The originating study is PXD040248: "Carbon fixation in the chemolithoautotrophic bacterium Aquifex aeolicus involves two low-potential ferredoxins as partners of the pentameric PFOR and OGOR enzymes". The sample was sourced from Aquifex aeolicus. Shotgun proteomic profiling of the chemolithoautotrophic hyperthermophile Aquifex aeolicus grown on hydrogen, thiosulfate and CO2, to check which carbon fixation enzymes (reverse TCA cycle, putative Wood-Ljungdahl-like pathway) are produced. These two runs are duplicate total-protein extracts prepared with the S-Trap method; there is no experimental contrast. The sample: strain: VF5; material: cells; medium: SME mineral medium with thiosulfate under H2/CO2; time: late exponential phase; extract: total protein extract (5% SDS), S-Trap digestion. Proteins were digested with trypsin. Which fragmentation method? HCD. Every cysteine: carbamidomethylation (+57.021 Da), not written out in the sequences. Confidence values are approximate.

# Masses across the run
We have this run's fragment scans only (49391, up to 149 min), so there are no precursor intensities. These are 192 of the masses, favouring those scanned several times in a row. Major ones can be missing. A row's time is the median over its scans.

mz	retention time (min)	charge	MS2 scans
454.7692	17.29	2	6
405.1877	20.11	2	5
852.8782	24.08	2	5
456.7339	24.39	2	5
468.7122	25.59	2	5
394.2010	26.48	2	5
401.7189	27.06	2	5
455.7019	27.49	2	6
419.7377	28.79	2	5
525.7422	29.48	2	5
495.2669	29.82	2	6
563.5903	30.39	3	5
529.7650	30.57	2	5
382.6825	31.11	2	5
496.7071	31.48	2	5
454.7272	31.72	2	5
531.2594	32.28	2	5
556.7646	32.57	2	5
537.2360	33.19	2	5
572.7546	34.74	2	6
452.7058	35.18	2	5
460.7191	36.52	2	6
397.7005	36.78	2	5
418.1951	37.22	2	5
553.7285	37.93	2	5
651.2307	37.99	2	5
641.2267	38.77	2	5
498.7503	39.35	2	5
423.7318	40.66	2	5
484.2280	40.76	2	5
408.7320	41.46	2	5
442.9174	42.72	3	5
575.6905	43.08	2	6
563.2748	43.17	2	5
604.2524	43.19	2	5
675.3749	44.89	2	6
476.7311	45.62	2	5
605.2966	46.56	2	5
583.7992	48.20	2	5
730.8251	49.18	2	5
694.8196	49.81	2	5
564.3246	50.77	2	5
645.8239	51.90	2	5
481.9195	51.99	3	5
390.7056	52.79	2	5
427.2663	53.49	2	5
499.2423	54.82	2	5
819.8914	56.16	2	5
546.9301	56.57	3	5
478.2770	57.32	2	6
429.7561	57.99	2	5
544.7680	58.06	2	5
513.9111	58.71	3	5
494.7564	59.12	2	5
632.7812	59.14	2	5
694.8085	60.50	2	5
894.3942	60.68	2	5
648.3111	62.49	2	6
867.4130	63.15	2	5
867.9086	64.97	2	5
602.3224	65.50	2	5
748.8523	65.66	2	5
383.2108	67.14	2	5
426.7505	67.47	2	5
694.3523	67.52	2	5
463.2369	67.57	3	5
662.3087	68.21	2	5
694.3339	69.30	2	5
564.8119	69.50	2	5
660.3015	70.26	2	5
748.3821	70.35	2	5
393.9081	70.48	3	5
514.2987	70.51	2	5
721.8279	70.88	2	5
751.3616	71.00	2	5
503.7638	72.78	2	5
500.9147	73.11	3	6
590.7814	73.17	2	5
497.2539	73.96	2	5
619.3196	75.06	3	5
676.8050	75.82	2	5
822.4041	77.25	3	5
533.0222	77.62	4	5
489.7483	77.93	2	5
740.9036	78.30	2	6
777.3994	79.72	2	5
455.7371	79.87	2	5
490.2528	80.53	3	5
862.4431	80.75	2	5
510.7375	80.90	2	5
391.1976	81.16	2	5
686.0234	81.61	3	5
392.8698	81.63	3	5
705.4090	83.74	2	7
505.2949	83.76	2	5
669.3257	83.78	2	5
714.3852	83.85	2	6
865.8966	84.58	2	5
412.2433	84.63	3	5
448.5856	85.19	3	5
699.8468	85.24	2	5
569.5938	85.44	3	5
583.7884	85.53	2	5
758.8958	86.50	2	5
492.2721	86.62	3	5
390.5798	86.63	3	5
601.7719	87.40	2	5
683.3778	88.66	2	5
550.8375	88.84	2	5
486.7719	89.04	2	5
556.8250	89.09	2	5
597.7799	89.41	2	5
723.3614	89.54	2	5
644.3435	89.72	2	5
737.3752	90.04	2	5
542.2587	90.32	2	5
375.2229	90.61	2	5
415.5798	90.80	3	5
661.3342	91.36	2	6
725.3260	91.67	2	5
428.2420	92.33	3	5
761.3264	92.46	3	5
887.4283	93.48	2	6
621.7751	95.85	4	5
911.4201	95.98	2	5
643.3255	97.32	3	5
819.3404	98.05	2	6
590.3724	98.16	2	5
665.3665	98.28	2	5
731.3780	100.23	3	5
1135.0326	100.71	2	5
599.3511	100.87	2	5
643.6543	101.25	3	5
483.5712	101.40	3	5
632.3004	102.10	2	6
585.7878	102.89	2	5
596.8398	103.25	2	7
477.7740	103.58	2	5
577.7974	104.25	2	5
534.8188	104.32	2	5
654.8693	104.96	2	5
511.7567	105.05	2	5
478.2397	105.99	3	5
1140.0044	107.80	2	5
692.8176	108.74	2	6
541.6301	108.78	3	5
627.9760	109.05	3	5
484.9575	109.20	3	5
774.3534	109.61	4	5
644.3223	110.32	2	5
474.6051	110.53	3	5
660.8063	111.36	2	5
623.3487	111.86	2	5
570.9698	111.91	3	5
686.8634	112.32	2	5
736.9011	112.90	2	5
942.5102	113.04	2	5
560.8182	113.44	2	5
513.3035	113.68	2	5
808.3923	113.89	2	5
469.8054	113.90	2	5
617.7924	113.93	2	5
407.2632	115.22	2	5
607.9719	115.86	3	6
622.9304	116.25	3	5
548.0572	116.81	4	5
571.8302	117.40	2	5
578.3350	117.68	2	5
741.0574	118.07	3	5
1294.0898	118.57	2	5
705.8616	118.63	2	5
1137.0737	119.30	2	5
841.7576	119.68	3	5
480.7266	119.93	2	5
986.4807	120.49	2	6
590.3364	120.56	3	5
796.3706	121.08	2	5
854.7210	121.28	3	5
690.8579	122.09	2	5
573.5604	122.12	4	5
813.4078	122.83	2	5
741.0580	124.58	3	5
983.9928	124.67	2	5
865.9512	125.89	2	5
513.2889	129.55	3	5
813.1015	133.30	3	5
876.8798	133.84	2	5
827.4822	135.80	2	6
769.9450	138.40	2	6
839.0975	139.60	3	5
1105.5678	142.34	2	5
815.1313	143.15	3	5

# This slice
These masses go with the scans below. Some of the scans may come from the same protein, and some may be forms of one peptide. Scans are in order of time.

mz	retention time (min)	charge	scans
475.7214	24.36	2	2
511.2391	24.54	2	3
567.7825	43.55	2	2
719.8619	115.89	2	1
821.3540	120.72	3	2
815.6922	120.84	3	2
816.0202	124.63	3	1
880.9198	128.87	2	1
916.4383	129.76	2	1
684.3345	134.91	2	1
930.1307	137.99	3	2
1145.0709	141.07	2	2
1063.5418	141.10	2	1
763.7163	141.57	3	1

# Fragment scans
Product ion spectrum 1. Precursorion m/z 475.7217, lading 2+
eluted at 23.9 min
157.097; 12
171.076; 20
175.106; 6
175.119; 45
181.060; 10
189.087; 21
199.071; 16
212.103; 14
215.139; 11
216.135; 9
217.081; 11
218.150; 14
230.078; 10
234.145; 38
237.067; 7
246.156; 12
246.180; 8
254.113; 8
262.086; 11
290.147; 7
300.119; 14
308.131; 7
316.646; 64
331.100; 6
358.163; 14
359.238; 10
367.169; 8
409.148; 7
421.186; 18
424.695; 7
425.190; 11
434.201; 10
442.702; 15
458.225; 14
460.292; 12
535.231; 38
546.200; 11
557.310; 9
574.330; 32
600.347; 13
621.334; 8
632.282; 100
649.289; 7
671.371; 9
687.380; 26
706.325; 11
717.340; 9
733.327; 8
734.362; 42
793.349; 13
Likeliest peptide: DTCNTLAR
Match confidence: very high
Fragment ions: 175.12 (y(1)); 189.09 (a(2)); 199.07 (b(2)-H2O); 217.08 (b(2)); 246.16 (y(2)); 359.24 (y(3)); 460.29 (y(4)); 557.31 (y(5)-NH3); 574.33 (y(5)); 717.34 (y(6)-NH3); 734.36 (y(6))

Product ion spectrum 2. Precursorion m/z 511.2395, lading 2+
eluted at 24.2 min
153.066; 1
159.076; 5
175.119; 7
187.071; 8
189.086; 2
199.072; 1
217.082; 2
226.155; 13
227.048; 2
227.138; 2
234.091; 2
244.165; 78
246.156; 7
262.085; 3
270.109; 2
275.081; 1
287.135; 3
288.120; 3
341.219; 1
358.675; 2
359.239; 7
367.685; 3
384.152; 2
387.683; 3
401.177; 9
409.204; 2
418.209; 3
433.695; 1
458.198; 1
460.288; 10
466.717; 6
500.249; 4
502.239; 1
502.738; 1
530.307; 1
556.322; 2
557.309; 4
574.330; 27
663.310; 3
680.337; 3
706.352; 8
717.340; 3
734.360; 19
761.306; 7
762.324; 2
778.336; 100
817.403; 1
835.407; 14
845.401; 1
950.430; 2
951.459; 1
Against scan 1, the neutral mass is about 71.04 Da heavier. Recurring here: scan 1's y(1), y(2), y(3), y(4), y(5) and y(6). Moved by the same mass: that scan's b(2) to 288.12 (b(3) here).
Likeliest peptide: ADTCNTLAR
Match confidence: very high
Fragment ions: 159.08 (a(2)); 175.12 (y(1)); 187.07 (b(2)); 246.16 (y(2)); 270.11 (b(3)-H2O); 288.12 (b(3)); 358.68 (y(6)-H2O 2+); 359.24 (y(3)); 367.69 (y(6) 2+); 409.20 (y(7)-H2O 2+); 418.21 (y(7) 2+); 460.29 (y(4)); 466.72 (y(8)-H2O 2+); 502.24 (precursor-H2O 2+); 502.74 (precursor-H2O 2+ iso1); 556.32 (y(5)-H2O); 557.31 (y(5)-NH3); 574.33 (y(5)); 717.34 (y(6)-NH3); 734.36 (y(6)); 817.40 (y(7)-H2O); 835.41 (y(7)); 950.43 (y(8))

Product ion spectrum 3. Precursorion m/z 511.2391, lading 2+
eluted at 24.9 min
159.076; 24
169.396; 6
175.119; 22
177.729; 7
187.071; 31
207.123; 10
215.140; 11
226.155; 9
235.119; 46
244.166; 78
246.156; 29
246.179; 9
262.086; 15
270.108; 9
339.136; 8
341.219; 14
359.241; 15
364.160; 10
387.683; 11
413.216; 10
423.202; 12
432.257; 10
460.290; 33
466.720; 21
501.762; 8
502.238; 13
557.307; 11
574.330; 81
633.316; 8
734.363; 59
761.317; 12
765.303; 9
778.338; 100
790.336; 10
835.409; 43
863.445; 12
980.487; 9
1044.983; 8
The same precursor as scan 2. Shared peaks include that scan's b(2), y(1), y(2), y(3), y(4), y(5), y(6) and y(7).
Likeliest peptide: ADTCNTLAR
Match confidence: very high
Fragment ions: 159.08 (a(2)); 175.12 (y(1)); 187.07 (b(2)); 215.14 (internal TL); 246.16 (y(2)); 262.09 (internal TC); 270.11 (b(3)-H2O); 359.24 (y(3)); 460.29 (y(4)); 466.72 (y(8)-H2O 2+); 502.24 (precursor-H2O 2+); 557.31 (y(5)-NH3); 574.33 (y(5)); 734.36 (y(6)); 835.41 (y(7))

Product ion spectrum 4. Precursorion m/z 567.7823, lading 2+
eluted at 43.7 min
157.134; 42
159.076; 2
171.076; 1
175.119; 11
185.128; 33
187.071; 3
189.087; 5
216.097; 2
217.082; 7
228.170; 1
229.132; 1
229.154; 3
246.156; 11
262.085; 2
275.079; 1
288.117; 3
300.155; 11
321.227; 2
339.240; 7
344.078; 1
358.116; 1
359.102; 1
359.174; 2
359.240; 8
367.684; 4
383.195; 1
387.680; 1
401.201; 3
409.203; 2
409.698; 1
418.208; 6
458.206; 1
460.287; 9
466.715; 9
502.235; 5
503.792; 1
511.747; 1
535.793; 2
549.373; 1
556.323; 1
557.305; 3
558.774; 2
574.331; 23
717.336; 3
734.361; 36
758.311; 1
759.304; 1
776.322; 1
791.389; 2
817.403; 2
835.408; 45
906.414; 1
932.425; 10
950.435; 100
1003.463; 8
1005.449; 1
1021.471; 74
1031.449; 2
Relative to scan 2, this peptide measures about 113.09 Da heavier. Recurring here: scan 2's y(3), y(4), y(5), y(6), y(6) 2+, y(7), y(7) 2+ and y(8). Shifted by that mass: that scan's b(2) to 300.16 (b(3) here), b(3) to 401.20 (b(4) here).
Likeliest peptide: IADTCNTLAR
Match confidence: very high
Fragment ions: 157.13 (a(2)); 159.08 (internal AD-CO); 175.12 (y(1)); 185.13 (b(2)); 187.07 (internal AD); 189.09 (internal DT-CO); 216.10 (internal NT); 217.08 (internal DT); 229.13 (y(2)-NH3); 246.16 (y(2)); 262.09 (internal TC); 275.08 (internal CN); 288.12 (internal ADT); 300.16 (b(3)); 359.17 (y(6)-NH3 2+); 359.24 (y(3)); 367.68 (y(6) 2+); 383.20 (b(4)-H2O); 401.20 (b(4)); 409.20 (y(7)-H2O 2+); 409.70 (y(7)-NH3 2+); 418.21 (y(7) 2+); 460.29 (y(4)); 466.72 (y(8)-H2O 2+); 502.24 (y(9)-H2O 2+); 556.32 (y(5)-H2O); 557.31 (y(5)-NH3); 558.77 (precursor-H2O 2+); 574.33 (y(5)); 717.34 (y(6)-NH3); 734.36 (y(6)); 758.31 (b(7)-H2O); 759.30 (b(7)-NH3); 776.32 (b(7)); 817.40 (y(7)-H2O); 835.41 (y(7)); 932.43 (y(8)-H2O); 950.44 (y(8)); 1003.46 (y(9)-H2O); 1021.47 (y(9))

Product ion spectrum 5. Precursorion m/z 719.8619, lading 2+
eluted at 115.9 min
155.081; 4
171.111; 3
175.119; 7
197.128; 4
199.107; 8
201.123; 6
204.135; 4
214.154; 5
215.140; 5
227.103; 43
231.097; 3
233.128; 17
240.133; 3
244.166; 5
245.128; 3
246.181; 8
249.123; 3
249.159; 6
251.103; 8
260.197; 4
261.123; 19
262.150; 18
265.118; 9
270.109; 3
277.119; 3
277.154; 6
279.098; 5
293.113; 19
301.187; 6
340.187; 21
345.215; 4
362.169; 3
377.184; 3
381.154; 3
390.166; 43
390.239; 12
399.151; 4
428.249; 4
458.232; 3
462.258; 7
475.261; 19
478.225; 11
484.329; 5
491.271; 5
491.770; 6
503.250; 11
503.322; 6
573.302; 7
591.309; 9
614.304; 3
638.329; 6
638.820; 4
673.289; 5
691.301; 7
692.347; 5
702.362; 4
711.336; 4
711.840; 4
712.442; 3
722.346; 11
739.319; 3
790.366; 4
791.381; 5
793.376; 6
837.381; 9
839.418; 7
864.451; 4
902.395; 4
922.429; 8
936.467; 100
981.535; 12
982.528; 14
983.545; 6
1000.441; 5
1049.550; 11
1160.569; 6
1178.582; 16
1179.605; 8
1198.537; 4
Likeliest peptide: YPEIPFTESEVK
Match confidence: very high
Fragment ions: 233.13 (a(2)); 246.18 (y(2)); 261.12 (b(2)); 340.19 (internal PEI); 362.17 (a(3)); 390.17 (b(3)); 462.26 (y(4)); 503.25 (b(4)); 638.33 (y(11) 2+); 692.35 (y(6)); 839.42 (y(7)); 936.47 (y(8)); 1049.55 (y(9)); 1178.58 (y(10))

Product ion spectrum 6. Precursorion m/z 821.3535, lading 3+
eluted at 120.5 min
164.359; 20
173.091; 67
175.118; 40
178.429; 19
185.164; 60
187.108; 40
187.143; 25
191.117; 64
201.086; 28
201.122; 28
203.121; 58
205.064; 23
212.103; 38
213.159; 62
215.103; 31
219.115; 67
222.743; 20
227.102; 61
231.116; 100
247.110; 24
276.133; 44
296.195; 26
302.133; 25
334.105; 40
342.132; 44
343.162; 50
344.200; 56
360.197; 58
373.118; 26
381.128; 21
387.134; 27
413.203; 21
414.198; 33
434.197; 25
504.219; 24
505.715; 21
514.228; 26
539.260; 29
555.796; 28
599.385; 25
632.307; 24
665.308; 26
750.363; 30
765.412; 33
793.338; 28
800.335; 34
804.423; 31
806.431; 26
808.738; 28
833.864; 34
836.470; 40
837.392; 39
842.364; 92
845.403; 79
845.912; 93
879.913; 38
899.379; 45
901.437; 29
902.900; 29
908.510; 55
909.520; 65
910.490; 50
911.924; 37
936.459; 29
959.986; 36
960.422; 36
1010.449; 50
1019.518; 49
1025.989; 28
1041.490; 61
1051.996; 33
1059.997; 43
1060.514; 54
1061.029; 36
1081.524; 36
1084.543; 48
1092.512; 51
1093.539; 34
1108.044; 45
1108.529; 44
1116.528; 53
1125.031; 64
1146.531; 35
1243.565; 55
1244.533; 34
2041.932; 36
Likeliest peptide: AFGM[+15.9949]ELNPDEVTDEVNNHN[+0.9840]GDK
Match confidence: low
Fragment ions: 191.12 (a(2)); 219.12 (b(2)); 276.13 (b(3)); 302.13 (y(3)-NH3); 434.20 (y(4)); 505.72 (y(9)-NH3 2+); 514.23 (y(9) 2+); 665.31 (b(6)); 833.86 (y(15)-NH3 2+); 842.36 (y(15) 2+); 899.38 (y(16) 2+)

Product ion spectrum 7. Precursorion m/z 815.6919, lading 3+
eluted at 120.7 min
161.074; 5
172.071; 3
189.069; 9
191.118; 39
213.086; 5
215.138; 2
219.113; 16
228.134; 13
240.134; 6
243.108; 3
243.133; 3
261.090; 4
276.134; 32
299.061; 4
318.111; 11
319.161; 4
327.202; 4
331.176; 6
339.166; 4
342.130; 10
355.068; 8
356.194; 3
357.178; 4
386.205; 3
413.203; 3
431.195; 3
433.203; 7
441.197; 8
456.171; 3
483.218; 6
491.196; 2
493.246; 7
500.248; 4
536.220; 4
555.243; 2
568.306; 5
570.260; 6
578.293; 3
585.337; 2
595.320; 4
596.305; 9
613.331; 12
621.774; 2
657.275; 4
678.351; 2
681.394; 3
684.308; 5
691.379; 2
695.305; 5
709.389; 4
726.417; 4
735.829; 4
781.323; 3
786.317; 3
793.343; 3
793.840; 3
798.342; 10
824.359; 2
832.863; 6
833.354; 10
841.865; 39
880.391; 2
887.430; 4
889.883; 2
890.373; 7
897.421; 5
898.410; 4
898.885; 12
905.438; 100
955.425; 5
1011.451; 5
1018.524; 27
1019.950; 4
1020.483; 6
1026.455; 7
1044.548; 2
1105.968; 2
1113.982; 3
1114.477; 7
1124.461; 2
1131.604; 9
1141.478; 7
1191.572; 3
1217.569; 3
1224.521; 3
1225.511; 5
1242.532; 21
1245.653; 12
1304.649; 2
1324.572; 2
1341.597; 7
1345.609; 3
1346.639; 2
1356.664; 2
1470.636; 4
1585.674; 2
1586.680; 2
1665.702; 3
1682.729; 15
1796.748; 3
Likeliest peptide: AFGMELNPDEVTDEVNNHNGDK
Match confidence: very high
Fragment ions: 161.07 (internal GM-CO); 172.07 (internal NG); 189.07 (internal GM); 191.12 (a(2)); 213.09 (internal PD); 215.14 (internal EL-CO); 219.11 (b(2)); 228.13 (internal LN); 243.13 (internal EL); 261.09 (internal ME); 276.13 (b(3)); 318.11 (internal GME); 319.16 (y(3)); 339.17 (internal ELN-H2O); 342.13 (internal PDE); 357.18 (internal ELN); 431.20 (internal GMEL); 433.20 (y(4)); 441.20 (internal PDEV); 456.17 (internal NPDE); 536.22 (b(5)); 570.26 (y(5)); 621.77 (y(11) 2+); 657.28 (internal PDEVTD); 684.31 (y(6)); 735.83 (y(13) 2+); 781.32 (y(7)-NH3); 793.34 (y(14) 2+); 793.84 (y(14) 2+ iso1); 798.34 (y(7)); 832.86 (y(15)-H2O 2+); 833.35 (y(15)-NH3 2+); 841.87 (y(15) 2+); 880.39 (y(8)-NH3); 889.88 (y(16)-H2O 2+); 890.37 (y(16)-NH3 2+); 897.42 (y(8)); 898.89 (y(16) 2+); 955.43 (y(17) 2+); 1011.45 (y(18)-NH3 2+); 1019.95 (y(18) 2+); 1026.46 (y(9)); 1113.98 (y(20) 2+); 1114.48 (y(20) 2+ iso1); 1124.46 (y(10)-NH3); 1141.48 (y(10)); 1224.52 (y(11)-H2O); 1225.51 (y(11)-NH3); 1242.53 (y(11)); 1324.57 (y(12)-NH3); 1341.60 (y(12)); 1470.64 (y(13)); 1585.67 (y(14)); 1586.68 (y(14) iso1); 1665.70 (y(15)-NH3); 1682.73 (y(15)); 1796.75 (y(16))
Likely also present: ASVQNLIPLSDGSAMK (2+), giving 386.21 (b(4)); 493.25 (y(5)); 500.25 (b(5)); 613.33 (b(6)); 695.31 (y(7)); 726.42 (b(7)); 905.44 (y(9)); 1018.52 (y(10)); 1131.60 (y(11)); 1245.65 (y(12))

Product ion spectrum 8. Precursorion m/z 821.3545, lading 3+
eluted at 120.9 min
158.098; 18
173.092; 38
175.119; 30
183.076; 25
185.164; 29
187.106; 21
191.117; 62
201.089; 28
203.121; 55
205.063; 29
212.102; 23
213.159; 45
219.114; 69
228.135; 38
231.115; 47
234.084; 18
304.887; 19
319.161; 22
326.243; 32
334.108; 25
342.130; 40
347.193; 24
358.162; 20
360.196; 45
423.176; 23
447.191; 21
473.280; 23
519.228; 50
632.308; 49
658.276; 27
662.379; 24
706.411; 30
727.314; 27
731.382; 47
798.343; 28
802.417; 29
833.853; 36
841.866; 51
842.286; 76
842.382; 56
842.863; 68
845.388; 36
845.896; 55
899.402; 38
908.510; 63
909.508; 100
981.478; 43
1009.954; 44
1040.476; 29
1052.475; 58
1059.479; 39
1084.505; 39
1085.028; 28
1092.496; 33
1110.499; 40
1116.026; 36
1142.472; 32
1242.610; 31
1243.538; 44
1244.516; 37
Likeliest peptide: AFGM[+15.9949]ELNPDEVTDEVNNHN[+0.9840]GDK
Match confidence: very low
Other possibilities: AFGM[+15.9949]ELN[+0.9840]PDEVTDEVNNHNGDK (very low); AFGM[+15.9949]ELNPDEVTDEVNNHNGDK as its M+1 isotope (very low)
The extra dalton could be deamidation or an isotope peak.
Fragment ions, assuming the first: 191.12 (a(2)); 219.11 (b(2)); 319.16 (y(3)); 423.18 (b(4)); 727.31 (y(13)-H2O 2+); 833.85 (y(15)-NH3 2+); 1142.47 (y(10)); 1243.54 (y(11))

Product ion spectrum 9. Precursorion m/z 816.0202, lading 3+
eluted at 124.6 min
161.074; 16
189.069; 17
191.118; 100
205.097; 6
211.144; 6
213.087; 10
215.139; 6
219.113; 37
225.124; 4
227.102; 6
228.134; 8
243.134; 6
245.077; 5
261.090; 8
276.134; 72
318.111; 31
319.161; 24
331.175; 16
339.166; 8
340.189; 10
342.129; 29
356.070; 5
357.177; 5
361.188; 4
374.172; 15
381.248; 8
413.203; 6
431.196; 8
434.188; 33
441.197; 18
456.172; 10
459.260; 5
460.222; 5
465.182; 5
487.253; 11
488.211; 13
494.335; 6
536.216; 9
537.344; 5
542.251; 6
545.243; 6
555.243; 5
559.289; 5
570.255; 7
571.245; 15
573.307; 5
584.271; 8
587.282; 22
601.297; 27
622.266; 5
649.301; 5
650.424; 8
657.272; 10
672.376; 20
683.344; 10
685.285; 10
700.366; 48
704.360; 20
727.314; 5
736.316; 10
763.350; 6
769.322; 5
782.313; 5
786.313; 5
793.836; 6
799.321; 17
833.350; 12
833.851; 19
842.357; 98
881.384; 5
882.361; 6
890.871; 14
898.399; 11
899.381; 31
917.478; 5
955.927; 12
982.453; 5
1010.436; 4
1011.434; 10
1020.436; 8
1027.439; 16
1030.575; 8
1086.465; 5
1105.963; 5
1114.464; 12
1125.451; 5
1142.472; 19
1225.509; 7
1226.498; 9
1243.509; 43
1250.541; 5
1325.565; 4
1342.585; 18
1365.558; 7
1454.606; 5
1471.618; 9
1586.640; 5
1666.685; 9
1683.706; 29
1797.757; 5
Against scan 7, this peptide measures about 0.98 Da heavier. Recurring here: scan 7's b(2), b(3), b(5) and y(3). Moved by the same mass: scan 7's y(4) to 434.19, y(5) to 571.25, y(6) to 685.29, y(7) to 799.32, y(8) to 898.40.
Likeliest peptide: AFGMELNPDEVTDEVNNHN[+0.9840]GDK
Match confidence: very high
Fragment ions: 161.07 (internal GM-CO); 189.07 (internal GM); 191.12 (a(2)); 205.10 (internal FG); 213.09 (internal PD); 215.14 (internal EL-CO); 219.11 (b(2)); 225.12 (internal EL-H2O); 228.13 (internal LN); 243.13 (internal EL); 245.08 (internal DE); 261.09 (internal ME); 276.13 (b(3)); 318.11 (internal GME); 319.16 (y(3)); 339.17 (internal ELN-H2O); 342.13 (internal PDE); 357.18 (internal ELN); 374.17 (internal MEL); 431.20 (internal GMEL); 434.19 (y(4)); 441.20 (y(8)-NH3 2+); 456.17 (internal NPDE); 465.18 (internal FGME); 536.22 (b(5)); 571.25 (y(5)); 622.27 (y(11) 2+); 649.30 (b(6)); 657.27 (internal PDEVTD); 685.29 (y(6)); 727.31 (y(13)-H2O 2+); 736.32 (y(13) 2+); 763.35 (b(7)); 782.31 (y(7)-NH3); 793.84 (y(14) 2+); 799.32 (y(7)); 833.35 (y(15)-H2O 2+); 833.85 (y(15)-NH3 2+); 842.36 (y(15) 2+); 881.38 (y(8)-NH3); 890.87 (y(16)-NH3 2+); 898.40 (y(8)); 899.38 (y(16) 2+); 955.93 (y(17) 2+); 1011.43 (y(18)-H2O 2+); 1020.44 (y(18) 2+); 1027.44 (y(9)); 1086.47 (b(10)-H2O); 1105.96 (y(20)-NH3 2+); 1114.46 (y(20) 2+); 1125.45 (y(10)-NH3); 1142.47 (y(10)); 1225.51 (y(11)-H2O); 1226.50 (y(11)-NH3); 1243.51 (y(11)); 1325.57 (y(12)-NH3); 1342.59 (y(12)); 1454.61 (y(13)-NH3); 1471.62 (y(13)); 1586.64 (y(14)); 1666.69 (y(15)-NH3); 1683.71 (y(15)); 1797.76 (y(16))

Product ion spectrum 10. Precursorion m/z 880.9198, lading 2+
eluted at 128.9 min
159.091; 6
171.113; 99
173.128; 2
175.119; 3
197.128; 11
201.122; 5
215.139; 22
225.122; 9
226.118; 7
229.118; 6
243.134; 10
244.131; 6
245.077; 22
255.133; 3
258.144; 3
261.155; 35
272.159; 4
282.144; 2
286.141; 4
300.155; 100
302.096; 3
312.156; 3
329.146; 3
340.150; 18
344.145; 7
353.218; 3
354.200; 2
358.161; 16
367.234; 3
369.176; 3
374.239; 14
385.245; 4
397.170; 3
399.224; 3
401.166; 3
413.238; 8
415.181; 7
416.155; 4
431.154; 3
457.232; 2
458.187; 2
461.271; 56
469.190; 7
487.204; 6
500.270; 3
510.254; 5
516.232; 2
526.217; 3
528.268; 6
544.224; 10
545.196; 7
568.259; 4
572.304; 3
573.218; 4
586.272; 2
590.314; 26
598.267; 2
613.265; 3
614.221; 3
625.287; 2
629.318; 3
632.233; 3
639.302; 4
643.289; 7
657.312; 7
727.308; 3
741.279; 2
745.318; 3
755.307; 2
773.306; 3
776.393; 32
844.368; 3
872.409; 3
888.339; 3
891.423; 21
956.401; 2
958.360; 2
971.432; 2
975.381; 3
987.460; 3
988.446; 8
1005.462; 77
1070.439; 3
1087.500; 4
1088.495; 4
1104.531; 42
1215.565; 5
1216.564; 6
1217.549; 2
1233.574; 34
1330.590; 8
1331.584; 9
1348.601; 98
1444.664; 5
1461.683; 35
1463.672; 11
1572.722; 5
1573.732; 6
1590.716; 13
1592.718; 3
Likeliest peptide: GIEIDEVNDWESLNK
Match confidence: very high
Fragment ions: 159.09 (imm(W)); 171.11 (b(2)); 173.13 (internal SL-CO); 201.12 (internal SL); 215.14 (internal IE-CO); 225.12 (internal IE-H2O); 229.12 (internal ID); 243.13 (internal IE); 244.13 (y(2)-NH3); 245.08 (internal DE); 261.16 (y(2)); 272.16 (a(3)); 282.14 (b(3)-H2O); 300.16 (b(3)); 329.15 (internal VND); 340.15 (internal EID-H2O); 344.15 (internal DEV); 358.16 (internal EID); 374.24 (y(3)); 385.25 (a(4)); 413.24 (b(4)); 416.16 (internal NDW); 431.15 (internal DWE); 457.23 (internal IDEV); 458.19 (internal DEVN); 461.27 (y(4)); 487.20 (internal EIDE); 500.27 (a(5)); 510.25 (b(5)-H2O); 528.27 (b(5)); 545.20 (internal NDWE); 572.30 (y(5)-H2O); 590.31 (y(5)); 629.32 (a(6)); 639.30 (b(6)-H2O); 657.31 (b(6)); 776.39 (y(6)); 872.41 (precursor-NH3 2+); 891.42 (y(7)); 987.46 (y(8)-H2O); 1005.46 (y(8)); 1087.50 (y(9)-NH3); 1088.50 (y(9)-NH3 iso1); 1104.53 (y(9)); 1215.57 (y(10)-H2O); 1216.56 (y(10)-H2O iso1); 1233.57 (y(10)); 1330.59 (y(11)-H2O); 1331.58 (y(11)-NH3); 1348.60 (y(11)); 1444.66 (y(12)-NH3); 1461.68 (y(12)); 1572.72 (y(13)-H2O); 1573.73 (y(13)-H2O iso1); 1590.72 (y(13))

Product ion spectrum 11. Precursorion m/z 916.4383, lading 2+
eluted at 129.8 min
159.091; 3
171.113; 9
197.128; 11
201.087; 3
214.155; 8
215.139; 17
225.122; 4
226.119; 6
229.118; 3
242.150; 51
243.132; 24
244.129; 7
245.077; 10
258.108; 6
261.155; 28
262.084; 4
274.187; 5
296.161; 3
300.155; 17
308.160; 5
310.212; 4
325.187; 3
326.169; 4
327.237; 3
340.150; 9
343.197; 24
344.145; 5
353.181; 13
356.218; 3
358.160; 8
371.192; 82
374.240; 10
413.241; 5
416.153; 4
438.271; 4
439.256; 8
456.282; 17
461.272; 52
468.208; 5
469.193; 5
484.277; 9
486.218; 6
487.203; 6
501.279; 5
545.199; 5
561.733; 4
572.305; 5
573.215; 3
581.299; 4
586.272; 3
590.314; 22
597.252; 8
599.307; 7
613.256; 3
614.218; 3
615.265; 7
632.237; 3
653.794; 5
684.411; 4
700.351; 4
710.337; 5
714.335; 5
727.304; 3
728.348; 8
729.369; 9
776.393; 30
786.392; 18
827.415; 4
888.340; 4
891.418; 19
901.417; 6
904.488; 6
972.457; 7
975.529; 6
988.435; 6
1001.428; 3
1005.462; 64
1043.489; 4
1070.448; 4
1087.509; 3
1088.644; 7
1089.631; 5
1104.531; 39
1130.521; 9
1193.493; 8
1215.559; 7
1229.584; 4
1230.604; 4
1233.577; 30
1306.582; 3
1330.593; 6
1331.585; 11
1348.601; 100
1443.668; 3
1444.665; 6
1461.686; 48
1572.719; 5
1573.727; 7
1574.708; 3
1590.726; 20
Compared with scan 10, this peptide measures about 71.04 Da heavier. Recurring here: scan 10's y(6), y(7), y(8), y(9), y(10), y(11), y(12) and y(13). Shifted by that mass: that scan's b(2) to 242.15 (b(3) here), b(3) to 371.19 (b(4) here), b(4) to 484.28 (b(5) here), b(5) to 599.31 (b(6) here), b(6) to 728.35 (b(7) here).
Likeliest peptide: AGIEIDEVNDWESLNK
Match confidence: very high
Fragment ions: 159.09 (imm(W)); 171.11 (internal GI); 214.16 (a(3)); 215.14 (internal IE-CO); 225.12 (internal IE-H2O); 229.12 (internal ID); 242.15 (b(3)); 243.13 (internal IE); 244.13 (y(2)-NH3); 245.08 (internal DE); 261.16 (y(2)); 300.16 (internal GIE); 340.15 (internal EID-H2O); 343.20 (a(4)); 344.15 (internal DEV); 353.18 (b(4)-H2O); 356.22 (internal IEI); 358.16 (internal EID); 371.19 (b(4)); 374.24 (y(3)); 413.24 (internal GIEI); 416.15 (internal NDW); 456.28 (a(5)); 461.27 (y(4)); 484.28 (b(5)); 487.20 (internal EIDE); 545.20 (internal NDWE); 572.31 (y(5)-H2O); 581.30 (b(6)-H2O); 590.31 (y(5)); 599.31 (b(6)); 700.35 (a(7)); 710.34 (b(7)-H2O); 728.35 (b(7)); 776.39 (y(6)); 827.42 (b(8)); 891.42 (y(7)); 988.44 (y(8)-NH3); 1005.46 (y(8)); 1087.51 (y(9)-NH3); 1104.53 (y(9)); 1215.56 (y(10)-H2O); 1233.58 (y(10)); 1330.59 (y(11)-H2O); 1331.59 (y(11)-NH3); 1348.60 (y(11)); 1443.67 (y(12)-H2O); 1444.67 (y(12)-NH3); 1461.69 (y(12)); 1572.72 (y(13)-H2O); 1573.73 (y(13)-H2O iso1); 1590.73 (y(13))

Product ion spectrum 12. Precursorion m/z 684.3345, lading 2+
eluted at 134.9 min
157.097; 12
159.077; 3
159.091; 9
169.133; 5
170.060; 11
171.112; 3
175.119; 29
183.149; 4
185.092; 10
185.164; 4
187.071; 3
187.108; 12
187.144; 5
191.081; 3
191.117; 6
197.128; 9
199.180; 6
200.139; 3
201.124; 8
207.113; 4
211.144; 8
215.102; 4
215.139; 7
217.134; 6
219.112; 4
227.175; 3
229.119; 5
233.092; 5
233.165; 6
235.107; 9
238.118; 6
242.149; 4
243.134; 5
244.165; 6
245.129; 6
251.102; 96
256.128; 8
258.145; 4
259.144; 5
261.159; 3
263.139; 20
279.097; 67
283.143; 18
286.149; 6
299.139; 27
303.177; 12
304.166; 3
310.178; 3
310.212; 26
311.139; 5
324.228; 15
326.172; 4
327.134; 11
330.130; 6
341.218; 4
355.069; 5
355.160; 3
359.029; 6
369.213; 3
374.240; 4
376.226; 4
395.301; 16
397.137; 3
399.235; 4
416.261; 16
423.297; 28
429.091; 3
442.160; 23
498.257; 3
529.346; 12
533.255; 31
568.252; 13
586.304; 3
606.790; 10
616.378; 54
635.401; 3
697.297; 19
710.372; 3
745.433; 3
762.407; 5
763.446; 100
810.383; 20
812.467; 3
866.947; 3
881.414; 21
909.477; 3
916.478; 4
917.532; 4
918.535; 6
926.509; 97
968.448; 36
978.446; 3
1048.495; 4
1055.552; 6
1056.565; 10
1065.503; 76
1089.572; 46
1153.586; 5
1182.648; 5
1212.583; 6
Likeliest peptide: DYYYFSILQR
Match confidence: very high
Fragment ions: 175.12 (y(1)); 199.18 (internal IL-CO); 201.12 (internal SI); 207.11 (internal FS-CO); 227.18 (internal IL); 235.11 (internal FS); 242.15 (internal LQ); 251.10 (a(2)); 279.10 (b(2)); 283.14 (internal YF-CO); 286.15 (y(2)-NH3); 299.14 (internal YY-CO); 303.18 (y(2)); 311.14 (internal YF); 327.13 (internal YY); 399.24 (y(3)-NH3); 416.26 (y(3)); 442.16 (b(3)); 529.35 (y(4)); 616.38 (y(5)); 745.43 (y(6)-H2O); 763.45 (y(6)); 909.48 (y(7)-NH3); 926.51 (y(7)); 1089.57 (y(8))

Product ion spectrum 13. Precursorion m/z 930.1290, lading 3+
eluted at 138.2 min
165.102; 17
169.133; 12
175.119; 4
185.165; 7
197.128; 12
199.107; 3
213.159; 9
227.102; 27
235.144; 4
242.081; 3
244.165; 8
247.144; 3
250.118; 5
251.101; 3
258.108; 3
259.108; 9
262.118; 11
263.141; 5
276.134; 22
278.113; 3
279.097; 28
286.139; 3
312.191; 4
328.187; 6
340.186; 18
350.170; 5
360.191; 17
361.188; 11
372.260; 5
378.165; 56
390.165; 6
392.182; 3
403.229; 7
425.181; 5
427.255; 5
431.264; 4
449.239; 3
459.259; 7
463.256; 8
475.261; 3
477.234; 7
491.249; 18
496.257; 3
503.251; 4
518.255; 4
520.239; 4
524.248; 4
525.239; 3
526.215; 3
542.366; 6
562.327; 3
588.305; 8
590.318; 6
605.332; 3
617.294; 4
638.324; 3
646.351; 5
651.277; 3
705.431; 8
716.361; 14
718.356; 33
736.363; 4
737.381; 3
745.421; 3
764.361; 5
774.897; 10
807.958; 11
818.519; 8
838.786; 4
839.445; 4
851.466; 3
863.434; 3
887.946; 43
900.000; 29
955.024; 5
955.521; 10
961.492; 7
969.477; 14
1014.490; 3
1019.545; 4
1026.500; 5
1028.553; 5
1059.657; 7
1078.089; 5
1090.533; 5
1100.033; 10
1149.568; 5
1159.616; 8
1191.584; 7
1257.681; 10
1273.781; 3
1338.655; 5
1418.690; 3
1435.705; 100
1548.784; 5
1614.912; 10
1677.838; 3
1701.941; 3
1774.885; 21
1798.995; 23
Likeliest peptide: YDVIVFNYPEIPFTESEVKDVER
Match confidence: very high
Fragment ions: 175.12 (y(1)); 185.17 (internal VI-CO); 199.11 (internal PE-CO); 213.16 (internal VI); 227.10 (internal PE); 247.14 (internal VF); 250.12 (internal NY-CO); 251.10 (a(2)); 262.12 (internal FN); 278.11 (internal NY); 279.10 (b(2)); 328.19 (internal DVI); 340.19 (internal PEI); 350.17 (a(3)); 361.19 (internal VFN); 378.17 (b(3)); 390.17 (internal YPE); 403.23 (y(3)); 425.18 (internal FNY); 427.26 (internal DVIV); 459.26 (internal IPFT); 463.26 (a(4)); 491.25 (b(4)); 503.25 (internal YPEI); 518.26 (y(4)); 524.25 (internal VFNY); 562.33 (a(5)); 590.32 (b(5)); 646.35 (y(5)); 718.36 (y(12) 2+); 737.38 (b(6)); 745.42 (y(6)); 774.90 (y(13) 2+); 887.95 (y(15) 2+); 961.49 (y(8)); 969.48 (y(16) 2+); 1014.49 (b(8)); 1026.50 (y(17) 2+); 1090.53 (y(9)); 1100.03 (y(18) 2+); 1149.57 (y(19) 2+); 1191.58 (y(10)); 1338.66 (y(11)); 1418.69 (y(12)-NH3); 1435.71 (y(12)); 1548.78 (y(13)); 1677.84 (y(14)); 1774.89 (y(15))

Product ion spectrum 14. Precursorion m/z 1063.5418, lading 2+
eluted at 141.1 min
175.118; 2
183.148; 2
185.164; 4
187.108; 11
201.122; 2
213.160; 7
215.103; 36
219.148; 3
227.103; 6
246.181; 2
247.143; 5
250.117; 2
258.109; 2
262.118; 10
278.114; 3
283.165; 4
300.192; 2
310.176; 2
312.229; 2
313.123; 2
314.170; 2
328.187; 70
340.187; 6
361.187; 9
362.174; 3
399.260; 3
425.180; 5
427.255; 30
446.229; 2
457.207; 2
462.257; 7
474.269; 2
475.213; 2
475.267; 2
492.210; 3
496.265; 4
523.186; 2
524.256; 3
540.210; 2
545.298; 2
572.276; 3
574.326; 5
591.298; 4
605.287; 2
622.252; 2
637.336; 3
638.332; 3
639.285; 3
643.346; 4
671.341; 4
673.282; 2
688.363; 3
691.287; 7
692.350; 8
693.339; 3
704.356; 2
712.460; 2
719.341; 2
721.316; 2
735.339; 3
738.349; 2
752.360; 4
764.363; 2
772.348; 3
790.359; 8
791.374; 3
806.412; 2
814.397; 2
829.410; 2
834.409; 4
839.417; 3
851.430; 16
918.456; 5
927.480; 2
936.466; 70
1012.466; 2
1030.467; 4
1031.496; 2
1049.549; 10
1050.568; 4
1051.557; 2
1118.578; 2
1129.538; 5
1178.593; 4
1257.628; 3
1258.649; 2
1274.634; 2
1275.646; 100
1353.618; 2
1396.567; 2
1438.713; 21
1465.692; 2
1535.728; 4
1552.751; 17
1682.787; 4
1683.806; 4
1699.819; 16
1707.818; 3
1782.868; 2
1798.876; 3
Compared with scan 5, this peptide measures about 687.36 Da heavier. The peaks in common include that scan's y(2), y(4), y(6), y(7), y(8), y(9), y(10) and y(11) 2+.
Likeliest peptide: DVIVFNYPEIPFTESEVK
Match confidence: very high
Fragment ions: 185.16 (internal VI-CO); 187.11 (a(2)); 213.16 (internal VI); 215.10 (b(2)); 219.15 (internal VF-CO); 227.10 (internal PE); 246.18 (y(2)); 247.14 (internal VF); 250.12 (internal NY-CO); 262.12 (internal FN); 278.11 (internal NY); 300.19 (a(3)); 310.18 (b(3)-H2O); 312.23 (internal VIV); 328.19 (b(3)); 340.19 (internal PEI); 361.19 (internal VFN); 399.26 (a(4)); 425.18 (internal FNY); 427.26 (b(4)); 462.26 (y(4)); 474.27 (internal IVFN); 574.33 (b(5)); 591.30 (y(5)); 638.33 (y(11) 2+); 671.34 (b(6)-NH3); 688.36 (b(6)); 692.35 (y(6)); 834.41 (b(7)-NH3); 839.42 (y(7)); 851.43 (b(7)); 918.46 (y(8)-H2O); 936.47 (y(8)); 1049.55 (y(9)); 1178.59 (y(10)); 1257.63 (y(11)-H2O); 1275.65 (y(11)); 1438.71 (y(12)); 1535.73 (y(13)-NH3); 1552.75 (y(13)); 1682.79 (y(14)-NH3); 1699.82 (y(14)); 1798.88 (y(15))

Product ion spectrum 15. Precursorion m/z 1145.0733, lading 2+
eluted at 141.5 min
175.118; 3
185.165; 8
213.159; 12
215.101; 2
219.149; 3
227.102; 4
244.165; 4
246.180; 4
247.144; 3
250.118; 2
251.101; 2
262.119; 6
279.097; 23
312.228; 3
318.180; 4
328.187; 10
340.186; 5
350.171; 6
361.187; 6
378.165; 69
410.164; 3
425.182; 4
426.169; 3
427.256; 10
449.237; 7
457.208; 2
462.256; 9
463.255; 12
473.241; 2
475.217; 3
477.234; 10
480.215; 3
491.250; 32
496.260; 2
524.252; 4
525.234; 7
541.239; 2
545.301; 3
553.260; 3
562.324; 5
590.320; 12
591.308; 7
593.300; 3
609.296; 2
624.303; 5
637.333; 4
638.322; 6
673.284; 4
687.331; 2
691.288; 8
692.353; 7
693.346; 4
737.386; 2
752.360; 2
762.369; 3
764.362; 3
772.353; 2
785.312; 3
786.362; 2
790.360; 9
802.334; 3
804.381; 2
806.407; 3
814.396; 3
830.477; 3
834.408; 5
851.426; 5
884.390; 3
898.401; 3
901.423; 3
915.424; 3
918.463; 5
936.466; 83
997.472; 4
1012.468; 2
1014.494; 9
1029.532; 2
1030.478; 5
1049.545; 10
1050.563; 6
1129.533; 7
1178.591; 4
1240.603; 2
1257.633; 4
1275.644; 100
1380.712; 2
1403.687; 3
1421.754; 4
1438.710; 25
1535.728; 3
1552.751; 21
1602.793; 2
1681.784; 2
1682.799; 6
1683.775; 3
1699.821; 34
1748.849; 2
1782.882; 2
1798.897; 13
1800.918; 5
Relative to scan 14, this peptide measures about 163.06 Da heavier. The peaks in common include that scan's y(9), y(10), y(11), y(11) 2+, y(12), y(13), y(14) and y(15). Shifted by that mass: that scan's b(2) to 378.17 (b(3) here), b(3) to 491.25 (b(4) here), b(4) to 590.32 (b(5) here), b(5) to 737.39 (b(6) here), b(6) to 851.43 (b(7) here).
Likeliest peptide: YDVIVFNYPEIPFTESEVK
Match confidence: very high
Fragment ions: 185.17 (internal VI-CO); 213.16 (internal VI); 215.10 (internal DV); 219.15 (internal VF-CO); 227.10 (internal PE); 246.18 (y(2)); 247.14 (internal VF); 251.10 (a(2)); 262.12 (internal FN); 279.10 (b(2)); 312.23 (internal VIV); 328.19 (internal DVI); 340.19 (internal PEI); 350.17 (a(3)); 361.19 (internal VFN); 378.17 (b(3)); 425.18 (internal FNY); 427.26 (internal DVIV); 462.26 (y(4)); 463.26 (a(4)); 473.24 (b(4)-H2O); 475.22 (internal PFTE); 491.25 (b(4)); 524.25 (internal VFNY); 562.32 (a(5)); 590.32 (b(5)); 638.32 (y(11) 2+); 691.29 (internal PFTESE); 692.35 (y(6)); 737.39 (b(6)); 834.41 (b(7)-NH3); 851.43 (b(7)); 918.46 (y(8)-H2O); 936.47 (y(8)); 997.47 (b(8)-NH3); 1014.49 (b(8)); 1049.55 (y(9)); 1178.59 (y(10)); 1240.60 (b(10)); 1257.63 (y(11)-H2O); 1275.64 (y(11)); 1438.71 (y(12)); 1535.73 (y(13)-NH3); 1552.75 (y(13)); 1682.80 (y(14)-NH3); 1699.82 (y(14)); 1798.90 (y(15))

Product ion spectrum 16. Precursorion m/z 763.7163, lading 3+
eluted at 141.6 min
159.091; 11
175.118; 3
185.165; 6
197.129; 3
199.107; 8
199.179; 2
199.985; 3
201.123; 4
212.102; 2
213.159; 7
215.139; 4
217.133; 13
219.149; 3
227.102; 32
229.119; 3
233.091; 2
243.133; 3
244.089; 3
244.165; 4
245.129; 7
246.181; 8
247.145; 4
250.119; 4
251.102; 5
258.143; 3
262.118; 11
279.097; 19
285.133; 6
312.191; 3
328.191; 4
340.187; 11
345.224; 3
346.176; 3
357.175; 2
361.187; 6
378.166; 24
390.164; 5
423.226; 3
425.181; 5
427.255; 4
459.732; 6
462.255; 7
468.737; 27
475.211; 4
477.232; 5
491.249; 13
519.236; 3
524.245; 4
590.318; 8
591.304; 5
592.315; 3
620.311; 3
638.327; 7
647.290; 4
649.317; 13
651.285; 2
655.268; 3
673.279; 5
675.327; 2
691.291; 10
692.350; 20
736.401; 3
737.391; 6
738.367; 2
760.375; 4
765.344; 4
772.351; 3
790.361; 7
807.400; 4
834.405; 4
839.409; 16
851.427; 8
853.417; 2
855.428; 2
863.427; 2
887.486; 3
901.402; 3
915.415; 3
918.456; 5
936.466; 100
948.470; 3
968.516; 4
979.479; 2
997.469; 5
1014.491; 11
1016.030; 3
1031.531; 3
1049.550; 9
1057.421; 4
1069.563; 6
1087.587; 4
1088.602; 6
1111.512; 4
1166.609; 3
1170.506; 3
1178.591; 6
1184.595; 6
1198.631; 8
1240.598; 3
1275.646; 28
The same neutral mass as scan 15, at another charge and at about the same time. Recurring here: that scan's y(2), y(4), y(6), y(8), y(9), y(10), y(11) and y(11) 2+.
Likeliest peptide: YDVIVFNYPEIPFTESEVK
Match confidence: very high
Fragment ions: 185.17 (internal VI-CO); 199.11 (internal PE-CO); 201.12 (internal EV-CO); 213.16 (internal VI); 215.14 (internal EI-CO); 217.13 (internal PF-CO); 219.15 (internal VF-CO); 227.10 (internal PE); 229.12 (internal EV); 243.13 (internal EI); 245.13 (internal PF); 246.18 (y(2)); 247.15 (internal VF); 251.10 (a(2)); 262.12 (internal FN); 279.10 (b(2)); 340.19 (internal PEI); 346.18 (internal PFT); 361.19 (internal VFN); 378.17 (b(3)); 390.16 (internal YPE); 425.18 (internal FNY); 427.26 (internal DVIV); 459.73 (y(8)-H2O 2+); 462.26 (y(4)); 468.74 (y(8) 2+); 491.25 (b(4)); 590.32 (b(5)); 638.33 (y(11) 2+); 691.29 (internal PFTESE); 692.35 (y(6)); 737.39 (b(6)); 834.41 (b(7)-NH3); 839.41 (y(7)); 851.43 (b(7)); 918.46 (y(8)-H2O); 936.47 (y(8)); 997.47 (b(8)-NH3); 1014.49 (b(8)); 1031.53 (y(9)-H2O); 1049.55 (y(9)); 1178.59 (y(10)); 1240.60 (b(10)); 1275.65 (y(11))
Likely also present: HFYAQIIDDTIGHTLVSASTLDPEFEK (4+), giving 285.13 (b(2)); 423.23 (y(3)); 519.24 (b(4)); 647.29 (b(5)); 649.32 (y(5)); 760.38 (b(6))

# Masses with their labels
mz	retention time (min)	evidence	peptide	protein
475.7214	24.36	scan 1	DTCNTLAR	aq_1776
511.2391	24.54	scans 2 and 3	ADTCNTLAR	aq_1776
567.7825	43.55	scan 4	IADTCNTLAR	aq_1776
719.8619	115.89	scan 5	YPEIPFTESEVK	aq_1776
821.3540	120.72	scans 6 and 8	AFGM[+15.9949]ELNPDEVTDEVNNHN[+0.9840]GDK (only a guess)	aq_1776, if the peptide is right
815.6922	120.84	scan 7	AFGMELNPDEVTDEVNNHNGDK	aq_1776
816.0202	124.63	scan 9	AFGMELNPDEVTDEVNNHN[+0.9840]GDK	aq_1776
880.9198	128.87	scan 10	GIEIDEVNDWESLNK	aq_1776
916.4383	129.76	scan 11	AGIEIDEVNDWESLNK	aq_1776
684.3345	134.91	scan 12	DYYYFSILQR	aq_1776
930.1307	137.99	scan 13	YDVIVFNYPEIPFTESEVKDVER	aq_1776
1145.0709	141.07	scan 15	YDVIVFNYPEIPFTESEVK	aq_1776
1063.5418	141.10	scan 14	DVIVFNYPEIPFTESEVK	aq_1776
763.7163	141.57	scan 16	YDVIVFNYPEIPFTESEVK	aq_1776

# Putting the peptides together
- Scans 1, 2, 3, 4, 5, 7, 9, 10, 11, 12, 13, 14, 15 and 16: 11 peptides of Uncharacterized protein aq_1776 (aq_1776, O67652). These scans cover residues 18-27, 32-70 and 91-122 of its 236 residues. Scans 6 and 8 may belong here too.